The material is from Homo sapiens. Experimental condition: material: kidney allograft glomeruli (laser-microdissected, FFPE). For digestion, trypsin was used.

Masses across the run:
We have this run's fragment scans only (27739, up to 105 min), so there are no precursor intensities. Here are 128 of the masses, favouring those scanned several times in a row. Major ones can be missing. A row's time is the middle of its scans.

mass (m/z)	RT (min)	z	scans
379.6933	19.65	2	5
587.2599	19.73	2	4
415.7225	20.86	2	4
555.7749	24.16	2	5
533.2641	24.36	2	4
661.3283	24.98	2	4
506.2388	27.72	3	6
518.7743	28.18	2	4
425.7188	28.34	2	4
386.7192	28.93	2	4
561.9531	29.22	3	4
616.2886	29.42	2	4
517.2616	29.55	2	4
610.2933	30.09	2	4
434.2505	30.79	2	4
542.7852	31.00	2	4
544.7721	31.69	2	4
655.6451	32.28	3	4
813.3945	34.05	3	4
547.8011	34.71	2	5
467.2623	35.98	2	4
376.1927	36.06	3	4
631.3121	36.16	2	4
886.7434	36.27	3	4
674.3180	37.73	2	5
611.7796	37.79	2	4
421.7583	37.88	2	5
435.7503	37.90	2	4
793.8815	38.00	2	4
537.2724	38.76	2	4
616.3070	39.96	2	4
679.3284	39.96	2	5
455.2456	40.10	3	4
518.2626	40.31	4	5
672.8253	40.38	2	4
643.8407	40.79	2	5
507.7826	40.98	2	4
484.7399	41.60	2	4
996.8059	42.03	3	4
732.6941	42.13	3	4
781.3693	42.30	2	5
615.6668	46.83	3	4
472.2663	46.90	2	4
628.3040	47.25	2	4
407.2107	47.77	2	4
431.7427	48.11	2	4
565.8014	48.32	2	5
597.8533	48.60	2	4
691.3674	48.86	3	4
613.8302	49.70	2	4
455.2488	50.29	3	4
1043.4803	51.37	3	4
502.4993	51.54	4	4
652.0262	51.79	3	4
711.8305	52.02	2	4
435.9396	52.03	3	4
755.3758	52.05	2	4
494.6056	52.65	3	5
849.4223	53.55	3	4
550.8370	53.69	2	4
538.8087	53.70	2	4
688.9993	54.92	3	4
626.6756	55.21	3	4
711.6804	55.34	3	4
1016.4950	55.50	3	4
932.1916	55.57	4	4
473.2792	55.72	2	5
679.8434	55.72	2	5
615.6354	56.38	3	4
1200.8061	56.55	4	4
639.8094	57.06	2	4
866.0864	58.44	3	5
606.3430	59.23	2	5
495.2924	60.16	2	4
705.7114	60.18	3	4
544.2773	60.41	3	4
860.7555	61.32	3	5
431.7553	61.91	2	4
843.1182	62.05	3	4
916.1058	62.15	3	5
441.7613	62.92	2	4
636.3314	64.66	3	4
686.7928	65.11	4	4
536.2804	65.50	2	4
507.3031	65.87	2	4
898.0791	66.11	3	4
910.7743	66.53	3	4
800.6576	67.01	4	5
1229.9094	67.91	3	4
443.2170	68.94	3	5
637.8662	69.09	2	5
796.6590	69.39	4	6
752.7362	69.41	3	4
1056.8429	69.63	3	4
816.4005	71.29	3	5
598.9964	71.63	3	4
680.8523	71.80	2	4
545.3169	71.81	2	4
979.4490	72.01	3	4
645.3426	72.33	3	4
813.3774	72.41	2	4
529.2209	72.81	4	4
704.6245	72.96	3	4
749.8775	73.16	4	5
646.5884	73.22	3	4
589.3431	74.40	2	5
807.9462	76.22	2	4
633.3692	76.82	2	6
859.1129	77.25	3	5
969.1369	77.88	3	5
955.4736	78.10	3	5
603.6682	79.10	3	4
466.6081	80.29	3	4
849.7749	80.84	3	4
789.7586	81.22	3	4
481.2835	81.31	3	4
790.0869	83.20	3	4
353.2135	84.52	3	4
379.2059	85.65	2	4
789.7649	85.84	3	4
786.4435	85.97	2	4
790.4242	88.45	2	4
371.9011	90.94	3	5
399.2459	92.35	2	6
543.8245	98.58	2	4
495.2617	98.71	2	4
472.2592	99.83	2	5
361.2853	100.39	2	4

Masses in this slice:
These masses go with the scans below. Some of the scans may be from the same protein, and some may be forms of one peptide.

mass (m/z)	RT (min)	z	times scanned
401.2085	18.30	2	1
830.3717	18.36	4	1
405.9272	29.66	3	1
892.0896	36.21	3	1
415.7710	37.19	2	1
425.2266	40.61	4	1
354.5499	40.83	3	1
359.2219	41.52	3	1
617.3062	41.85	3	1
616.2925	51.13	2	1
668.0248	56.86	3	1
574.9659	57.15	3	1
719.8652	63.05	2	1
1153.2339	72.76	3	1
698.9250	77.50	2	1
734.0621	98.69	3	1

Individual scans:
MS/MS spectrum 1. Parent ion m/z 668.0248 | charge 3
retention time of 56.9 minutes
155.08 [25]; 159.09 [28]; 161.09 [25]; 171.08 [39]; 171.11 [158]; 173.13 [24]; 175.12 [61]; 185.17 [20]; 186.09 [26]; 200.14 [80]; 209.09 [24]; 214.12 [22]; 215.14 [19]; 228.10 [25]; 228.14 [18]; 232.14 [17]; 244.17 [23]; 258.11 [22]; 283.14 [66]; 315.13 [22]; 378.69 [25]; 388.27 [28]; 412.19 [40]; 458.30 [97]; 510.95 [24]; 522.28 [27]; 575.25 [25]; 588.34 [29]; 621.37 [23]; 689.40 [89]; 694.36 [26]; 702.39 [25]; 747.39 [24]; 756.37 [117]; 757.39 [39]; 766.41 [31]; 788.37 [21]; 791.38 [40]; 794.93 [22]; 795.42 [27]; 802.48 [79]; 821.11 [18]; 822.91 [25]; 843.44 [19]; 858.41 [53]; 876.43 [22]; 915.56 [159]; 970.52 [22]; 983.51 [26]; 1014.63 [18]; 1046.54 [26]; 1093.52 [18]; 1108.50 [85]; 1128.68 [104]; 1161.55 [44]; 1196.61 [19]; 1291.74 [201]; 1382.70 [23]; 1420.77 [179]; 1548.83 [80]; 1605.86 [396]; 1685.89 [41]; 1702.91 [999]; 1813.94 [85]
Assignments: 175.12 [y1]; 232.14 [y2]; 388.27 [y3]; 588.34 [y5]; 689.40 [y6]; 802.48 [y7]; 915.56 [y8]; 1014.63 [y9]; 1128.68 [y10]; 1291.74 [y11]; 1420.77 [y12]; 1548.83 [y13]; 1605.86 [y14]; 1702.91 [y15]; 171.11 [b2]; 766.41 [y13-NH3++]; 794.93 [y14-NH3++]; 1685.89 [y15-NH3]; 843.44 [y15-NH3++]; 1813.94 [y16-H2O]; 155.08 [int. PG]; 186.09 [int. GQ]; 214.12 [int. NV]; 215.14 [int. LT]; 258.11 [int. QE]; 283.14 [int. PGQ]; 315.13 [int. GQE]; 412.19 [int. EPGQ]; 575.25 [int. PGQEY]
Matches:
* GLEPGQEYNVLLTAEK[+28.0313]GR: fairly confident
From: Tenascin (TNC, P24821)

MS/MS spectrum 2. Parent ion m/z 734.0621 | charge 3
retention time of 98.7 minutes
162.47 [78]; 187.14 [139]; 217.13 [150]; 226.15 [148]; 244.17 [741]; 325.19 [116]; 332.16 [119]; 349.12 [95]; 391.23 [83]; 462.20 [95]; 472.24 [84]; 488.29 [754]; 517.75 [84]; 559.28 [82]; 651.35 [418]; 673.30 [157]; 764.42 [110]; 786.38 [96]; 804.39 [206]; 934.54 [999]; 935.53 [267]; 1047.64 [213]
Assignments: 244.17 [y2]; 391.23 [y3]; 488.29 [y4]; 651.35 [y5]; 934.54 [y8]; 349.12 [b3]; 462.20 [b4]; 804.39 [b7]; 226.15 [y2-H2O]; 673.30 [b6-H2O]; 786.38 [b7-H2O]
Matches:
* SNM[+15.9949]IQTIFTTIGLLYPFPK: confident
From: Tenascin (TNC, P24821)

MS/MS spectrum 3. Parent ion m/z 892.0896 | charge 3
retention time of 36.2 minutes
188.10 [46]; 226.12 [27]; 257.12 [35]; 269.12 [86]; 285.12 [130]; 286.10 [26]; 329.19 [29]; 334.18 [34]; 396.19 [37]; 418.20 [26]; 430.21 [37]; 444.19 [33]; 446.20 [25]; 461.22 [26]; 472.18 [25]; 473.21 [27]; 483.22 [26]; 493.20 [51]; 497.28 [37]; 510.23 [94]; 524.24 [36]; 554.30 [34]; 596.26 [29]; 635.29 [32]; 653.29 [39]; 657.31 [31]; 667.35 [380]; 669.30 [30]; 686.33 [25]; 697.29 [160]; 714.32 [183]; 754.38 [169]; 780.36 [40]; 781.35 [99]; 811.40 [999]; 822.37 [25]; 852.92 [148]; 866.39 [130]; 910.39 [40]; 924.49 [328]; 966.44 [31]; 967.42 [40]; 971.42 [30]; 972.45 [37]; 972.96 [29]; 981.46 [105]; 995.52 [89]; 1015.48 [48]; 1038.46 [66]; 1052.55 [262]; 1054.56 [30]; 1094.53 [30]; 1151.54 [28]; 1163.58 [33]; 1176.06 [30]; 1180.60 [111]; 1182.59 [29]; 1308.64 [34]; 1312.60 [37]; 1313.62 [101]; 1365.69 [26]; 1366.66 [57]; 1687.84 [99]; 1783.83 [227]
Assignments: 329.19 [y3]; 497.28 [y5]; 554.30 [y6]; 667.35 [y7]; 334.18 [y7++]; 754.38 [y8]; 811.40 [y9]; 924.49 [y10]; 995.52 [y11]; 1052.55 [y12]; 1180.60 [y13]; 1365.69 [y15]; 714.32 [b8]; 971.42 [b11]; 1163.58 [y13-NH3]; 472.18 [b5-NH3]; 697.29 [b8-NH3]; 686.33 [a8]; 226.12 [int. PGA]; 257.12 [int. QQ]; 269.12 [int. GNP]; 285.12 [int. P[+15.9949]GN]; 396.19 [int. PGAP[+15.9949]G]; 483.22 [int. PGAP[+15.9949]GS]; 510.23 [int. P[+15.9949]GNPGA]; 524.24 [int. P[+15.9949]GPAGQ]
Matches:
* GFP[+15.9949]GNPGAP[+15.9949]GSP[+15.9949]GPAGQQGAIGSP[+15.9949]GPAGPR: doubtful
* GFPGNP[+15.9949]GAP[+15.9949]GSP[+15.9949]GPAGQQGAIGSP[+15.9949]GPAGPR: doubtful
Localization is not certain.
From: Collagen alpha-1(III) chain (COL3A1, P02461), if the peptide is right

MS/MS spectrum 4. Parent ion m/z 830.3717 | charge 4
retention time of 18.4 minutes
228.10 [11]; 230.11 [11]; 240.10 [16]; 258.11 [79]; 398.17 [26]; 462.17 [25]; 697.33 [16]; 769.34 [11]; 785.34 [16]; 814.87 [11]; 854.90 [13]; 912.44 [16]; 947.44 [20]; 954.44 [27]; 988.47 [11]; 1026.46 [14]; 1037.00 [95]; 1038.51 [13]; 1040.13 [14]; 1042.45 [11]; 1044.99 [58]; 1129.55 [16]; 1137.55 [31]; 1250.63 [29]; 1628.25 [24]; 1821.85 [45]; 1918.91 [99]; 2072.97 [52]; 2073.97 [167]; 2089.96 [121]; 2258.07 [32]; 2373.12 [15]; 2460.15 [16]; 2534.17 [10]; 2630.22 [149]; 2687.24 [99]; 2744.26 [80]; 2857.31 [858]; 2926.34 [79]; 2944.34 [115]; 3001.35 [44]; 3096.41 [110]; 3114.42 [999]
Assignments: 1250.63 [y13]; 854.90 [y18++]; 1821.85 [y19]; 1918.91 [y20]; 988.47 [y21++]; 2072.97 [y22]; 1037.00 [y22++]; 2258.07 [y24]; 1129.55 [y24++]; 2373.12 [y25]; 2460.15 [y26]; 2630.22 [y28]; 2687.24 [y29]; 2744.26 [y30]; 2857.31 [y31]; 2944.34 [y32]; 3001.35 [y33]; 3114.42 [y34]; 462.17 [b5]; 2926.34 [y32-H2O]; 3096.41 [y34-H2O]; 398.17 [b5-CH4SO]; 228.10 [int. P[+15.9949]GG]; 240.10 [int. P[+15.9949]GS-H2O]; 258.11 [int. P[+15.9949]GS]
Matches:
* GM[+15.9949]P[+15.9949]GSP[+15.9949]GGP[+15.9949]GSDGKPGPP[+15.9949]GSQGESGRP[+15.9949]GPP[+15.9949]GPSGPR: doubtful
From: Collagen alpha-1(III) chain (COL3A1, P02461), if the peptide is right

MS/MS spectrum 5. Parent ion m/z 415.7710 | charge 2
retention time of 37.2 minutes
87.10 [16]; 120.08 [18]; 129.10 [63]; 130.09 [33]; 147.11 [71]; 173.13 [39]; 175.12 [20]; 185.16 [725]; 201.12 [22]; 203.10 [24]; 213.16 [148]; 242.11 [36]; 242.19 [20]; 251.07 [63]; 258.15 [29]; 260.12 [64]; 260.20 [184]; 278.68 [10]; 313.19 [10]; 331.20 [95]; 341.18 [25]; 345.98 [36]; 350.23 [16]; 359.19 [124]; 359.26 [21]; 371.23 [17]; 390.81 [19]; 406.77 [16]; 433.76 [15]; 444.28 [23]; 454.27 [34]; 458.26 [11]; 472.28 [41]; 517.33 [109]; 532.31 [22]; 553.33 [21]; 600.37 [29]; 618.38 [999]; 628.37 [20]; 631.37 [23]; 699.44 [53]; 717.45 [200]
Assignments: 147.11 [y1]; 260.20 [y2]; 359.26 [y3]; 517.33 [y5]; 618.38 [y6]; 717.45 [y7]; 213.16 [b2]; 472.28 [b5]; 129.10 [y1-H2O]; 130.09 [y1-NH3]; 242.19 [y2-H2O]; 600.37 [y6-H2O]; 699.44 [y7-H2O]; 350.23 [y7-H2O++]; 454.27 [b5-H2O]; 553.33 [b6-H2O]; 185.16 [a2]; 444.28 [a5]; 406.77 [precursor-H2O++]; 173.13 [int. VT-CO]; 201.12 [int. VT]; 203.10 [int. TT]; 242.11 [int. TTG-H2O]; 258.15 [int. TGV]; 260.12 [int. TTG]; 359.19 [int. VTTG]; 371.23 [int. TGVL]
Matches:
* LVTTGVLK: confident
From: Histone H1.0 (H1-0, P07305)

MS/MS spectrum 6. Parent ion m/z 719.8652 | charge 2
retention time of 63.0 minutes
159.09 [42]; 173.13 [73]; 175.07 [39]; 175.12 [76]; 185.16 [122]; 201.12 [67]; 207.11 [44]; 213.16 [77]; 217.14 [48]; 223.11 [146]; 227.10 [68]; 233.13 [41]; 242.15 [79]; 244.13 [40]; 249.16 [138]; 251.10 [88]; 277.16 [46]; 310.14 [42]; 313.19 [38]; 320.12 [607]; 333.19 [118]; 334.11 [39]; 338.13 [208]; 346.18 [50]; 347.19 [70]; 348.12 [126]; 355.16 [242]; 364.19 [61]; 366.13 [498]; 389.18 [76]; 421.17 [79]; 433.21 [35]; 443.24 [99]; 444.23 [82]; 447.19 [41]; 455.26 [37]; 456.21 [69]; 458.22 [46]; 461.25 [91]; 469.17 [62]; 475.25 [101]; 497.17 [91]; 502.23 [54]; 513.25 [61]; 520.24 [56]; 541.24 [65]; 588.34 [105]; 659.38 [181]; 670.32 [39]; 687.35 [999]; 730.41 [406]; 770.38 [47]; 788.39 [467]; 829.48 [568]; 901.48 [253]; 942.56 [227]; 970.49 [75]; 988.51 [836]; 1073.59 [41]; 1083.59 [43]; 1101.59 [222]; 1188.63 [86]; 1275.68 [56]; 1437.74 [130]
Assignments: 347.19 [y3]; 475.25 [y4]; 588.34 [y5]; 659.38 [y6]; 730.41 [y7]; 829.48 [y8]; 942.56 [y9]; 1073.59 [y10]; 1188.63 [y11]; 1275.68 [y12]; 251.10 [b2]; 366.13 [b3]; 497.17 [b4]; 458.22 [y4-NH3]; 348.12 [b3-H2O]; 223.11 [a2]; 338.13 [a3]; 242.15 [int. VAA]; 313.19 [int. AIQ]; 334.11 [int. SDM]; 447.19 [int. SDMI]
Matches:
* YSDMIVAAIQAEK: confident
From: Histone H1.0 (H1-0, P07305)

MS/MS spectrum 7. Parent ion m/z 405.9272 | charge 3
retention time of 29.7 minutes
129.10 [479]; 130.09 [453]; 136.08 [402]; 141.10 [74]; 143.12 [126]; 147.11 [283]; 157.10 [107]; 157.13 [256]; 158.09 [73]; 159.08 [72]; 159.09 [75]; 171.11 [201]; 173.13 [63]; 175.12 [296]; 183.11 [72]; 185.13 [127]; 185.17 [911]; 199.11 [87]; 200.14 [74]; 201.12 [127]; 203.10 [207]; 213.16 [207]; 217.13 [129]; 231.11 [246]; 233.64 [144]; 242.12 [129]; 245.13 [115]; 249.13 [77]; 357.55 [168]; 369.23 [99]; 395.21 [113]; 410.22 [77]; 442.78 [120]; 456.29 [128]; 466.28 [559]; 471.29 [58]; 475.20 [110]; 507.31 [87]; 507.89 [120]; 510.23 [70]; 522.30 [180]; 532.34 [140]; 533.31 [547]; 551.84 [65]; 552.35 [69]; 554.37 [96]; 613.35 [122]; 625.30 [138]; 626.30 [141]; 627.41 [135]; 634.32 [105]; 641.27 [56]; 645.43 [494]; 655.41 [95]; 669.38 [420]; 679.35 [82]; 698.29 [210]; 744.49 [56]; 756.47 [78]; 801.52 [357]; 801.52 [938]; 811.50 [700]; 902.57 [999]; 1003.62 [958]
Compared with scan 5, the neutral mass is about 385.23 Da heavier. Recurring here: scan 5's b2 and y1. Shifted by that mass: scan 5's y2 to 645.43 (y5 here), y3 to 744.49 (y6 here), y5 to 902.57 (y8 here), y6 to 1003.62 (y9 here).
Assignments: 147.11 [y1]; 532.34 [y4]; 645.43 [y5]; 744.49 [y6]; 801.52 [y7]; 902.57 [y8]; 1003.62 [y9]; 551.84 [y10++]; 213.16 [b2]; 129.10 [y1-H2O]; 130.09 [y1-NH3]; 627.41 [y5-H2O]; 442.78 [y8-H2O++]; 185.17 [a2]
Matches:
* LVTTGVLK[+28.0313]QTK: fairly confident
From: Histone H1.0 (H1-0, P07305)

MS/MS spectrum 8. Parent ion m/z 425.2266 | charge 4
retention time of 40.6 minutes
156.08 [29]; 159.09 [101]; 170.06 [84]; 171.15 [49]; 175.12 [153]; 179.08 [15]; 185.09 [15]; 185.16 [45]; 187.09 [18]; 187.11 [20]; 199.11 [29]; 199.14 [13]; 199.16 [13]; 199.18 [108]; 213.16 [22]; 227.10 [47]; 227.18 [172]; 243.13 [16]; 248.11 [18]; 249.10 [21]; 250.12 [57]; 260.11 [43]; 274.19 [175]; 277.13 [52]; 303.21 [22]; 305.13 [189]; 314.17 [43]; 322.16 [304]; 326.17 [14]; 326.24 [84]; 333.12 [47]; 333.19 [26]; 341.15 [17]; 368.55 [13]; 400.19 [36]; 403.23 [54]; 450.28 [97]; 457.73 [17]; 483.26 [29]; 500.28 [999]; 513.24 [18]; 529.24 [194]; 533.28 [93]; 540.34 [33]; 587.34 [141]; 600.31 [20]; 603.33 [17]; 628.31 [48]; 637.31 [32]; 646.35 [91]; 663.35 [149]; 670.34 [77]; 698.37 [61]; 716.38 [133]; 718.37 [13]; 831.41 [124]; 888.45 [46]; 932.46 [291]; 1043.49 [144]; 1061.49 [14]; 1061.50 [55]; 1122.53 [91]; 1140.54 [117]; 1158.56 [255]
Assignments: 175.12 [y1]; 303.21 [y2]; 450.28 [y3]; 587.34 [y4]; 716.38 [y5]; 831.41 [y6]; 932.46 [y7]; 1061.50 [y8]; 1158.56 [y9]; 227.18 [b2]; 326.24 [b3]; 540.34 [b5]; 698.37 [y5-H2O]; 457.73 [y7-H2O++]; 1043.49 [y8-H2O]; 1140.54 [y9-H2O]; 199.18 [a2]; 314.17 [int. VVD]
Matches:
* LLVVDPETDEHFKR: confident
From: Na(+)/H(+) exchange regulatory cofactor NHE-RF2 (NHERF2, Q15599)

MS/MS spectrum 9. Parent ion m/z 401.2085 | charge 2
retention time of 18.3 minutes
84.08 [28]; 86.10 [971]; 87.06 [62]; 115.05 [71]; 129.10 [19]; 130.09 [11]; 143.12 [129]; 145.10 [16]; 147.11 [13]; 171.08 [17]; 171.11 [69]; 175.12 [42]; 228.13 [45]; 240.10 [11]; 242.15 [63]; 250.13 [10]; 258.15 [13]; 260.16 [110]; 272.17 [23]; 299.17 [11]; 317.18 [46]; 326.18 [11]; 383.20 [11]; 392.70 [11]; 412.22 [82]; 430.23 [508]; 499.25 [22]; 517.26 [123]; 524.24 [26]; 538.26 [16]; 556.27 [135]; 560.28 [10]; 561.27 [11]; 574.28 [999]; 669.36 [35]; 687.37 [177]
Assignments: 147.11 [y1]; 260.16 [y2]; 317.18 [y3]; 430.23 [y4]; 517.26 [y5]; 574.28 [y6]; 687.37 [y7]; 115.05 [b2]; 228.13 [b3]; 129.10 [y1-H2O]; 130.09 [y1-NH3]; 242.15 [y2-H2O]; 299.17 [y3-H2O]; 412.22 [y4-H2O]; 499.25 [y5-H2O]; 250.13 [y5-H2O++]; 556.27 [y6-H2O]; 669.36 [y7-H2O]; 524.24 [b7-H2O]; 87.06 [a2]; 143.12 [int. GL-CO]; 171.08 [int. P[+15.9949]G]; 171.11 [int. GL]; 258.15 [int. LGS]; 84.08 [imm K-NH3]; 86.10 [imm L/I]
Matches:
* GGLGSP[+15.9949]GP[+15.9949]K: fairly confident
From: Collagen alpha-1(III) chain (COL3A1, P02461)

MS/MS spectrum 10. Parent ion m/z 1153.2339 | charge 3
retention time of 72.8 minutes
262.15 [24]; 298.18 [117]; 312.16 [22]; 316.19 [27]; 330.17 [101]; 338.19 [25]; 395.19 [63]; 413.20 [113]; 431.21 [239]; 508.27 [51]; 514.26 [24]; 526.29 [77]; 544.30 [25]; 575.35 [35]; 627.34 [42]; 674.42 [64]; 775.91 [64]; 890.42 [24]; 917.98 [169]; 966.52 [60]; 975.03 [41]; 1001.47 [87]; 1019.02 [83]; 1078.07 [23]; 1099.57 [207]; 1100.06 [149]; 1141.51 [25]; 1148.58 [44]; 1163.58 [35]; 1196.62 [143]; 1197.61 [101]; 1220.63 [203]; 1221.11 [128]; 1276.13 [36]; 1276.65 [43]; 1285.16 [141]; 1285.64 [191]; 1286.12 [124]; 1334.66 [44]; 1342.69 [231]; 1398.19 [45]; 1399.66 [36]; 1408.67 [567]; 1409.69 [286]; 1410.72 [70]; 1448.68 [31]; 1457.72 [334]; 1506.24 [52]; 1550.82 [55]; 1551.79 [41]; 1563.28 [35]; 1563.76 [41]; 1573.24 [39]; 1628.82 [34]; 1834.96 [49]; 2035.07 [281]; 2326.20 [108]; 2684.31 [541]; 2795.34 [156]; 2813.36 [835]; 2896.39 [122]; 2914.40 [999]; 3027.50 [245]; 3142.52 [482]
Assignments: 262.15 [y2]; 575.35 [y5]; 674.42 [y6]; 966.52 [y8]; 1196.62 [y10]; 1550.82 [y13]; 775.91 [y13++]; 1834.96 [y16]; 917.98 [y16++]; 2035.07 [y18]; 1099.57 [y19++]; 2326.20 [y20]; 1220.63 [y21++]; 1285.16 [y22++]; 2684.31 [y23]; 2813.36 [y24]; 2914.40 [y25]; 1457.72 [y25++]; 3027.50 [y26]; 3142.52 [y27]; 316.19 [b3]; 431.21 [b4]; 544.30 [b5]; 1276.13 [y22-H2O++]; 1276.65 [y22-NH3++]; 2795.34 [y24-H2O]; 1398.19 [y24-H2O++]; 2896.39 [y25-H2O]; 1448.68 [y25-H2O++]; 298.18 [b3-H2O]; 413.20 [b4-H2O]; 526.29 [b5-H2O]; 627.34 [b6-H2O]; 312.16 [int. TID-H2O]; 330.17 [int. TID]
Matches:
* TTIDLTEDENQYSIGNLK[+14.0157]PDTEYEVSLISR: leaning
* TTIDLTEDENQYSIGNLKPD[+14.0157]TEYEVSLISR: doubtful
Localization is not certain.
From: Tenascin (TNC, P24821)

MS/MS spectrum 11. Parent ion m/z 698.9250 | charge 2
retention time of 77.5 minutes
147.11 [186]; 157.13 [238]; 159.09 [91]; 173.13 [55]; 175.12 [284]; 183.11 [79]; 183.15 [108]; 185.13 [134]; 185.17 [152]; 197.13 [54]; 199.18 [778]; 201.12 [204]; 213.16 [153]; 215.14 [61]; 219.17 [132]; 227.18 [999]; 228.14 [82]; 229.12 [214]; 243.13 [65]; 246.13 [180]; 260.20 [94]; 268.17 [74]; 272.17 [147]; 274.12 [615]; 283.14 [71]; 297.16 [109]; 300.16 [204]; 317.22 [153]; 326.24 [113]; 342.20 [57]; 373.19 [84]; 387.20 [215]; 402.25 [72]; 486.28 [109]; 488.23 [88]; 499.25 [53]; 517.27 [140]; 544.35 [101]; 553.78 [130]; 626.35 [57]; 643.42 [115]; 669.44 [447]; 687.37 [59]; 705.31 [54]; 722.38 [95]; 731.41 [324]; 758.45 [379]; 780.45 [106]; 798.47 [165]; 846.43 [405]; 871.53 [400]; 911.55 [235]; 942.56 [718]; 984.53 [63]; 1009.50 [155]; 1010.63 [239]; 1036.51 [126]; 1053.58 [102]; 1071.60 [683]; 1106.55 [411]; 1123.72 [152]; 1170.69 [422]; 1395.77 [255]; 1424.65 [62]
Assignments: 147.11 [y1]; 260.20 [y2]; 317.22 [y3]; 544.35 [y5]; 643.42 [y6]; 758.45 [y7]; 871.53 [y8]; 942.56 [y9]; 1071.60 [y10]; 1170.69 [y11]; 227.18 [b2]; 326.24 [b3]; 1053.58 [y10-H2O]; 199.18 [a2]; 300.16 [int. VEA]; 342.20 [int. LVE]
Matches:
* LLVEALDVNIGIK: confident
From: Gamma-butyrobetaine dioxygenase (BBOX1, O75936)

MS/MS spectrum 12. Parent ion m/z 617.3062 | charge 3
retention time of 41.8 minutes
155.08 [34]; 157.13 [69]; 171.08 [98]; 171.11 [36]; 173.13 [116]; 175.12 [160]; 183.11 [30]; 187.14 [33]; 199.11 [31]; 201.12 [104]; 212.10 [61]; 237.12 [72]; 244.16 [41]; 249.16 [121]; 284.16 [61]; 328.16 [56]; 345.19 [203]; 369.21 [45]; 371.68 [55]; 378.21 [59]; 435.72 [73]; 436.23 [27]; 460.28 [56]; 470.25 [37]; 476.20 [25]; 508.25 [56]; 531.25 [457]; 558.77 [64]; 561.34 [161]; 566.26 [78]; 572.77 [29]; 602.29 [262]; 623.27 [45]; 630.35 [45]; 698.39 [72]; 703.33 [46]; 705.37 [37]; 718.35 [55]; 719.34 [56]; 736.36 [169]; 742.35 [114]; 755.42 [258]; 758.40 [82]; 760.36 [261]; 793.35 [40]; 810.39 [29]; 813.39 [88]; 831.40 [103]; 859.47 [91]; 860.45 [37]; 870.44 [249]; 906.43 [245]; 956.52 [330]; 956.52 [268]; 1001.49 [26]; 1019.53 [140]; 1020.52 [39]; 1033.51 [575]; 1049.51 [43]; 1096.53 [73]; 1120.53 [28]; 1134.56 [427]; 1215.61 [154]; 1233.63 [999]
Assignments: 175.12 [y1]; 345.19 [y3]; 531.25 [y5]; 602.29 [y6]; 703.33 [y7]; 760.36 [y8]; 831.40 [y9]; 1001.49 [y11]; 171.08 [b2]; 566.26 [b6]; 623.27 [b7]; 736.36 [b8]; 906.43 [b10]; 1019.53 [b11]; 328.16 [y3-NH3]; 742.35 [y8-H2O]; 371.68 [y8-H2O++]; 813.39 [y9-H2O]; 1096.53 [y12-H2O]; 718.35 [b8-H2O]; 719.34 [b8-NH3]; 284.16 [int. GLP[+15.9949]]
Matches:
* GP[+15.9949]P[+15.9949]GPQGLP[+15.9949]GLAGTAGEP[+15.9949]GR: tentative
* GPP[+15.9949]GP[+15.9949]QGLP[+15.9949]GLAGTAGEP[+15.9949]GR: doubtful
Localization is not certain.
From: Collagen alpha-1(III) chain (COL3A1, P02461), if the peptide is right

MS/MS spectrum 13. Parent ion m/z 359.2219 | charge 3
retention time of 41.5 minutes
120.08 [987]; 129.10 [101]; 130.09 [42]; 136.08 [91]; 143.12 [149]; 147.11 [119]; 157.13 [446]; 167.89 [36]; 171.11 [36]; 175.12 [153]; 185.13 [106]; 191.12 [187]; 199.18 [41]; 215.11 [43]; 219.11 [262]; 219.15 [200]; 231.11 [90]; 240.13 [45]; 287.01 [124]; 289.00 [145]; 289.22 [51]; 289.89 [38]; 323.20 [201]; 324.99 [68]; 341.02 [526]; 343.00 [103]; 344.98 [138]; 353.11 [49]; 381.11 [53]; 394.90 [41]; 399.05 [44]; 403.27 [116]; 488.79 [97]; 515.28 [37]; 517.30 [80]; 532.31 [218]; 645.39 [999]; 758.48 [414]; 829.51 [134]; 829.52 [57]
Assignments: 147.11 [y1]; 289.22 [y2]; 403.27 [y3]; 532.31 [y4]; 645.39 [y5]; 323.20 [y5++]; 758.48 [y6]; 829.52 [y7]; 488.79 [y8++]; 129.10 [y1-H2O]; 130.09 [y1-NH3]; 515.28 [y4-NH3]; 219.15 [a2]; 157.13 [int. AI-CO]; 185.13 [int. AI]; 191.12 [int. FA-CO]; 219.11 [int. FA]; 120.08 [imm F]
Matches:
* VFAILENK[+14.0157]K: fairly confident
From: Tenascin (TNC, P24821)

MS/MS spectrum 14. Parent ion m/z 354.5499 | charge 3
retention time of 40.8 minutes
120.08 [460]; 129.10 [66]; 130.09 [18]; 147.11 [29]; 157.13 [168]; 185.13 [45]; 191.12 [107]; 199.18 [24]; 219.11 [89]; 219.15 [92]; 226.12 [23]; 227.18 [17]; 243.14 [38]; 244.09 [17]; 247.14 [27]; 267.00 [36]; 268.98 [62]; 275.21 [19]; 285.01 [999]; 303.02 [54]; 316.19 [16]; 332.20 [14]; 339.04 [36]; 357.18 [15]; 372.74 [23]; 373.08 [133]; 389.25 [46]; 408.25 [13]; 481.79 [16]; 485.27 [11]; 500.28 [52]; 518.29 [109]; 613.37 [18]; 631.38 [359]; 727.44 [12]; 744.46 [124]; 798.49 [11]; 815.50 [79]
Relative to scan 13, this peptide measures about 14.02 Da lighter. The peaks in common include that scan's y1. Moved by the same mass, divided by the ion's charge: scan 13's y2 to 275.21, y3 to 389.25, y4 to 518.29, y5 to 631.38, y5++ to 316.19.
Assignments: 147.11 [y1]; 275.21 [y2]; 389.25 [y3]; 518.29 [y4]; 631.38 [y5]; 316.19 [y5++]; 744.46 [y6]; 372.74 [y6++]; 815.50 [y7]; 408.25 [y7++]; 481.79 [y8++]; 247.14 [b2]; 129.10 [y1-H2O]; 130.09 [y1-NH3]; 500.28 [y4-H2O]; 613.37 [y5-H2O]; 727.44 [y6-NH3]; 219.15 [a2]; 157.13 [int. AI-CO]; 185.13 [int. AI]; 191.12 [int. FA-CO]; 199.18 [int. IL-CO]; 219.11 [int. FA]; 227.18 [int. IL]; 243.14 [int. NK]; 244.09 [int. EN]; 357.18 [int. LEN]; 485.27 [int. LENK]; 120.08 [imm F]
Matches:
* VFAILENKK: confident
From: Tenascin (TNC, P24821)

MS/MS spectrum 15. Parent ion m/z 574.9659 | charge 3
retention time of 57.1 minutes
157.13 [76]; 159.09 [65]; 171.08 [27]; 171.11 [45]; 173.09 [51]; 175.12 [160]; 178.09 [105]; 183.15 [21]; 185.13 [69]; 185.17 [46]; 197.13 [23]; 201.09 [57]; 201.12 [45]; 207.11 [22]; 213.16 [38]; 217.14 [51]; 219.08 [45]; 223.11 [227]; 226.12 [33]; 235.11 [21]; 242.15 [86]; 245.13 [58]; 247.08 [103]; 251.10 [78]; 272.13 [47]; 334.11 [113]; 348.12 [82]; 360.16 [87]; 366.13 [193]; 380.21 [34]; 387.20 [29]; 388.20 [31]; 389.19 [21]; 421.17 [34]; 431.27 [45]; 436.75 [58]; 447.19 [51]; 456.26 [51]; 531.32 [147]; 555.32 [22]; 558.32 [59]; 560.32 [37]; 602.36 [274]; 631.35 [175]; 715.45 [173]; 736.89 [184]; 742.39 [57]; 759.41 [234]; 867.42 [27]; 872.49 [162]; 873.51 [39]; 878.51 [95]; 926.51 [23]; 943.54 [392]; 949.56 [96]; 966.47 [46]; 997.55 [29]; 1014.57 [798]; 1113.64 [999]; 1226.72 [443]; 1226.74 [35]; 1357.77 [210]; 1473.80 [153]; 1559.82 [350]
Against scan 6, the neutral mass is about 284.16 Da heavier. Shared peaks include scan 6's b2 and b3. Moved by the same mass: scan 6's y3 to 631.35 (y5 here), y4 to 759.41 (y6 here), y5 to 872.49 (y7 here), y6 to 943.54 (y8 here), y7 to 1014.57 (y9 here).
Assignments: 175.12 [y1]; 431.27 [y3]; 560.32 [y4]; 631.35 [y5]; 759.41 [y6]; 380.21 [y6++]; 872.49 [y7]; 436.75 [y7++]; 943.54 [y8]; 1014.57 [y9]; 1113.64 [y10]; 1226.72 [y11]; 1357.77 [y12]; 736.89 [y13++]; 1559.82 [y14]; 251.10 [b2]; 366.13 [b3]; 742.39 [y6-NH3]; 926.51 [y8-NH3]; 997.55 [y9-NH3]; 348.12 [b3-H2O]; 223.11 [a2]; 157.13 [int. AI-CO]; 171.11 [int. VA]; 173.09 [int. AE-CO]; 185.13 [int. AI]; 185.17 [int. IV-CO]; 201.09 [int. AE]; 213.16 [int. IV]; 217.14 [int. MI-CO]; 219.08 [int. DM-CO]; 242.15 [int. IQ]; 245.13 [int. MI]; 247.08 [int. DM]; 334.11 [int. SDM]; 360.16 [int. DMI]; 447.19 [int. SDMI]
Matches:
* YSDMIVAAIQAEK[+14.0157]NR: fairly confident
From: Histone H1.0 (H1-0, P07305)

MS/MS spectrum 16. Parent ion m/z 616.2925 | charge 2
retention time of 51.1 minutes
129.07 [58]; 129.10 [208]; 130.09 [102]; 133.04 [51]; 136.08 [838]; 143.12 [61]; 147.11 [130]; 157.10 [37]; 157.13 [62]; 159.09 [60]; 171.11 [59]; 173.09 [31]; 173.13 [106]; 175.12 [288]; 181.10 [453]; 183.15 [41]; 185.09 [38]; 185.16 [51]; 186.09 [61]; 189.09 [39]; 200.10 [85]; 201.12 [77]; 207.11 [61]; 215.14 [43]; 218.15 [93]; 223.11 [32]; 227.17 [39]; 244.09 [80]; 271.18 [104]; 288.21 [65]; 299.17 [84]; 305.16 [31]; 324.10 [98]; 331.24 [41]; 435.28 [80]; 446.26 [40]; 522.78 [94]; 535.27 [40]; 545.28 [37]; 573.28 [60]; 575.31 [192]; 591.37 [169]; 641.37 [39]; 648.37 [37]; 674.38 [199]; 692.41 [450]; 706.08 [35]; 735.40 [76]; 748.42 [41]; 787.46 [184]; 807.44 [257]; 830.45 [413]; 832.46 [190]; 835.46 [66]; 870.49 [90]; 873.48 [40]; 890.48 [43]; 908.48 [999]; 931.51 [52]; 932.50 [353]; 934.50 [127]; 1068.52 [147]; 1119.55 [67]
Assignments: 175.12 [y1]; 435.28 [y3]; 591.37 [y5]; 692.41 [y6]; 807.44 [y7]; 908.48 [y8]; 1068.52 [y9]; 324.10 [b2]; 305.16 [y2-NH3]; 890.48 [y8-H2O]; 129.10 [int. GV-CO]; 157.10 [int. GV]; 133.04 [imm C(cam)]; 136.08 [imm Y]
Matches:
* YC[+57.0215]TDTGVLFR: confident
From: Xaa-Pro dipeptidase (PEPD, P12955)
Likely interfering peptide: LGQM[+15.9949]LVEDIAK (2+), giving 147.11 [y1]; 171.11 [b2]; 218.15 [y2]; 299.17 [b3]; 331.24 [y3]; 446.26 [y4]; 674.38 [y6]; 787.46 [y7]; 934.50 [y8]

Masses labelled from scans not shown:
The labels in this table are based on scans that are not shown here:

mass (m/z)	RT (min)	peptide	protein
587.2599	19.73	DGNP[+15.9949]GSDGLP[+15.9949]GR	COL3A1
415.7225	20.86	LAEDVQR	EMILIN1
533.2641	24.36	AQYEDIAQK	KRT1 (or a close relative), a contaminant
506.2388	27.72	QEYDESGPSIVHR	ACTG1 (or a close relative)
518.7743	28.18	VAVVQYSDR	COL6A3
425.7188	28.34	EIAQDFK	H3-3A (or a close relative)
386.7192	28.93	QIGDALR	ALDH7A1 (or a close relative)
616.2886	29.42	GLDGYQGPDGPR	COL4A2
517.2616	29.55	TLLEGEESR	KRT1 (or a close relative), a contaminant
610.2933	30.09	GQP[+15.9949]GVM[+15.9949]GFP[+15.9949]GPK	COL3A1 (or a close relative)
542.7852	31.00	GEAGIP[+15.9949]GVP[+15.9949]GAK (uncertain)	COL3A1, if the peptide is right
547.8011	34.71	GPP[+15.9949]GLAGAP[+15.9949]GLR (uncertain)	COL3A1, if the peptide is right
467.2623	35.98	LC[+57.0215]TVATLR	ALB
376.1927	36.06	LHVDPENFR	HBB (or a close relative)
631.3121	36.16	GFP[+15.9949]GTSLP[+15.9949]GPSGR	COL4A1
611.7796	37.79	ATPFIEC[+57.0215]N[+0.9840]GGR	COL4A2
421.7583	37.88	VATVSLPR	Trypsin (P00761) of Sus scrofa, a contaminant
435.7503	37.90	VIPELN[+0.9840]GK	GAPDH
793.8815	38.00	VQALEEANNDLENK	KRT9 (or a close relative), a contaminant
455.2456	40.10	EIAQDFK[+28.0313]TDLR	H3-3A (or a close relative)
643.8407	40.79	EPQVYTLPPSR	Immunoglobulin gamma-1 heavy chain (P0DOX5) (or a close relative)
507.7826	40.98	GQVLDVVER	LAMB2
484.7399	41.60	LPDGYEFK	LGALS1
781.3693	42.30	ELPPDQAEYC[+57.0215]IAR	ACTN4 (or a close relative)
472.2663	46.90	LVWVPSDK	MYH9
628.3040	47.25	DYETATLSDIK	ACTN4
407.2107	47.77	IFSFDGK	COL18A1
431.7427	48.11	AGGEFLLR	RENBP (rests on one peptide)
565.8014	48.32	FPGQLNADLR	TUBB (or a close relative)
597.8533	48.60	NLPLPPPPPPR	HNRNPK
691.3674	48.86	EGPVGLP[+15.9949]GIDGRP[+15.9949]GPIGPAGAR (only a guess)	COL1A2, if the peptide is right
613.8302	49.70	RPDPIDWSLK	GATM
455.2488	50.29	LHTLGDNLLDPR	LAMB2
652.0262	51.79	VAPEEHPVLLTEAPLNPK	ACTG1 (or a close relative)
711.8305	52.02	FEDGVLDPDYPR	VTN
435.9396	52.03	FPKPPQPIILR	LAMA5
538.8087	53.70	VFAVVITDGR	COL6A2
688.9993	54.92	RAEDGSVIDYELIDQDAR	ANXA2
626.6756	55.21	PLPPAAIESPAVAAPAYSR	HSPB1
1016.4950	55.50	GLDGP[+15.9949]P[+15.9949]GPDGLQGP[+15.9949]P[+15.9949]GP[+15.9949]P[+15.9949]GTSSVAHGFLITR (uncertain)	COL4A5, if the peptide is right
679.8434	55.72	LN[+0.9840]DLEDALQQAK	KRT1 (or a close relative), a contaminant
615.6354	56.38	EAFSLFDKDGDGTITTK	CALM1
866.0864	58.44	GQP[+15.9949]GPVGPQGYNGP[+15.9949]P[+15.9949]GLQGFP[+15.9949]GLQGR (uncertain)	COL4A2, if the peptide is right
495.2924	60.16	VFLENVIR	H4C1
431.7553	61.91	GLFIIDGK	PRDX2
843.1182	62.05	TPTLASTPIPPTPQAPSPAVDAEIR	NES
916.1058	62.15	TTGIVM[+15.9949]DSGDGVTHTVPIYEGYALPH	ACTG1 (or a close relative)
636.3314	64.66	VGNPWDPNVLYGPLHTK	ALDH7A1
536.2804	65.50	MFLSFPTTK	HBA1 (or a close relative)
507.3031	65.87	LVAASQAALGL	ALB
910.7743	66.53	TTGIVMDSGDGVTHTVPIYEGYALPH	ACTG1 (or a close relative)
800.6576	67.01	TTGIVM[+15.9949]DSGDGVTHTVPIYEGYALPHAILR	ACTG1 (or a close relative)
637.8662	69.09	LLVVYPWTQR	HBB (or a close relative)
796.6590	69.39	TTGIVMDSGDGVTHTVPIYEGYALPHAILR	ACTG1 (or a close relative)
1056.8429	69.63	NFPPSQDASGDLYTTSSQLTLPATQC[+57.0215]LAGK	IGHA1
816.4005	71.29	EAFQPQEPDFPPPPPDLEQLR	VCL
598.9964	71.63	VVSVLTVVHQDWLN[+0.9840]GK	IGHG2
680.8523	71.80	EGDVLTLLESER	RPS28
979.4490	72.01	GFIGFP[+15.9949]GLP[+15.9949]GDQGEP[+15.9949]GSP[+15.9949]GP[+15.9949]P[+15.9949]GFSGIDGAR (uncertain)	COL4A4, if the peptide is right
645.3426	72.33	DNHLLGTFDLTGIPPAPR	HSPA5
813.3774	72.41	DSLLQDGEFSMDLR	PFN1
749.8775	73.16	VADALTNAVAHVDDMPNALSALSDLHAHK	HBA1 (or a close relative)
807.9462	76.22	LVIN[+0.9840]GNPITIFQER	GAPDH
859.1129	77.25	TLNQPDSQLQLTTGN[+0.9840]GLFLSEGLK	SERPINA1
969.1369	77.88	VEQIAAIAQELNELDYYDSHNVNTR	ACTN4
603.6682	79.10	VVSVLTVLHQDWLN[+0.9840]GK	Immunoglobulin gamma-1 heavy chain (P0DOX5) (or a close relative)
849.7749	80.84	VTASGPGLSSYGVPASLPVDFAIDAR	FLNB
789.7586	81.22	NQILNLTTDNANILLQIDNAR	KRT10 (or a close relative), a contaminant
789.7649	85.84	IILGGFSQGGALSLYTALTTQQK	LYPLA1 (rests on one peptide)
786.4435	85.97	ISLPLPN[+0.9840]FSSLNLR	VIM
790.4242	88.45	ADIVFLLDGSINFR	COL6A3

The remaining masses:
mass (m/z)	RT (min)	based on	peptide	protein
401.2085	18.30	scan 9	GGLGSP[+15.9949]GP[+15.9949]K	COL3A1
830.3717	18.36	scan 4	GM[+15.9949]P[+15.9949]GSP[+15.9949]GGP[+15.9949]GSDGKPGPP[+15.9949]GSQGESGRP[+15.9949]GPP[+15.9949]GPSGPR (only a guess)	COL3A1, if the peptide is right
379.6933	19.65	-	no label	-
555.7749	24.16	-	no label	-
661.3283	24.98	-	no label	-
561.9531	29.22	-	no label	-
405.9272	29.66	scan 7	LVTTGVLK[+28.0313]QTK	H1-0
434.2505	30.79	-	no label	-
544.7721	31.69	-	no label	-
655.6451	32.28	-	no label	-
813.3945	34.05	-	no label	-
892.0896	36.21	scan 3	GFP[+15.9949]GNPGAP[+15.9949]GSP[+15.9949]GPAGQQGAIGSP[+15.9949]GPAGPR (only a guess)	COL3A1, if the peptide is right
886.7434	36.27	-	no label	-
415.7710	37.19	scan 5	LVTTGVLK	H1-0
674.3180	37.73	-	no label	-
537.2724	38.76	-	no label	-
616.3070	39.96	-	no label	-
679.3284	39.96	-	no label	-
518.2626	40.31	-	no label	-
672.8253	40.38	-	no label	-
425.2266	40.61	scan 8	LLVVDPETDEHFKR	NHERF2
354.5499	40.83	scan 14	VFAILENKK	TNC
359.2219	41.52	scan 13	VFAILENK[+14.0157]K	TNC
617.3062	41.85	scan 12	GP[+15.9949]P[+15.9949]GPQGLP[+15.9949]GLAGTAGEP[+15.9949]GR (only a guess)	COL3A1, if the peptide is right
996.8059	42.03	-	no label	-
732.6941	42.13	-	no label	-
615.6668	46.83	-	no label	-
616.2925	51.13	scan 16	YC[+57.0215]TDTGVLFR	PEPD
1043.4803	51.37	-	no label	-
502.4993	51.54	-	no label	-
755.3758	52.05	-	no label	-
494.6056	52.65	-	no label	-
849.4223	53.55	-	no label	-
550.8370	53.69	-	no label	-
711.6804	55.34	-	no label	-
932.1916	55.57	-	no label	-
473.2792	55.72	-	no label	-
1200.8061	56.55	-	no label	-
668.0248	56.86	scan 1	GLEPGQEYNVLLTAEK[+28.0313]GR	TNC
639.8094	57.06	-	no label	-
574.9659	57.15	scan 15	YSDMIVAAIQAEK[+14.0157]NR	H1-0
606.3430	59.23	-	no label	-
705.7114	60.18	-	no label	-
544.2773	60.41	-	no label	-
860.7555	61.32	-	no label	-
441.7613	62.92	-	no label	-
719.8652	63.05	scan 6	YSDMIVAAIQAEK	H1-0
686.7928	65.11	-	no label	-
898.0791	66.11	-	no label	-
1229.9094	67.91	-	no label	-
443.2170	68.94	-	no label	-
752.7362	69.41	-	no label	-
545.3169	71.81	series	probably a PEG-type polymer or detergent, in a series with steps of C2H4O	-
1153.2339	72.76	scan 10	TTIDLTEDENQYSIGNLK[+14.0157]PDTEYEVSLISR (site uncertain)	TNC
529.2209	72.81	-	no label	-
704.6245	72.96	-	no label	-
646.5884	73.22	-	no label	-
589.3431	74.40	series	probably a PEG-type polymer or detergent, in a series with steps of C2H4O	-
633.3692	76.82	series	probably a PEG-type polymer or detergent, in a series with steps of C2H4O	-
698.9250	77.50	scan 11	LLVEALDVNIGIK	BBOX1
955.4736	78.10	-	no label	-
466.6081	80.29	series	probably a PEG-type polymer or detergent, in a series with steps of C2H4O	-
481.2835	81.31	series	probably a PEG-type polymer or detergent, in a series with steps of C2H4O	-
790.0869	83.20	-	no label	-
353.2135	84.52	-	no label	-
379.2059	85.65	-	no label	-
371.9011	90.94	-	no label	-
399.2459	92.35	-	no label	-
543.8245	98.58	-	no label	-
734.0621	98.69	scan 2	SNM[+15.9949]IQTIFTTIGLLYPFPK	TNC
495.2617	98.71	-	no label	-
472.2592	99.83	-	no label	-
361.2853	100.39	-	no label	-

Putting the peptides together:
- Scans 1, 2, 10, 13 and 14: 4 peptides of Tenascin (TNC, P24821). These scans cover residues 692-700, 847-876, 1042-1059 and 1964-1982 of its 2201 residues.
- Scans 5, 6, 7 and 15: 4 peptides of Histone H1.0 (H1-0, P07305). These scans cover residues 28-42 and 75-85 of its 194 residues.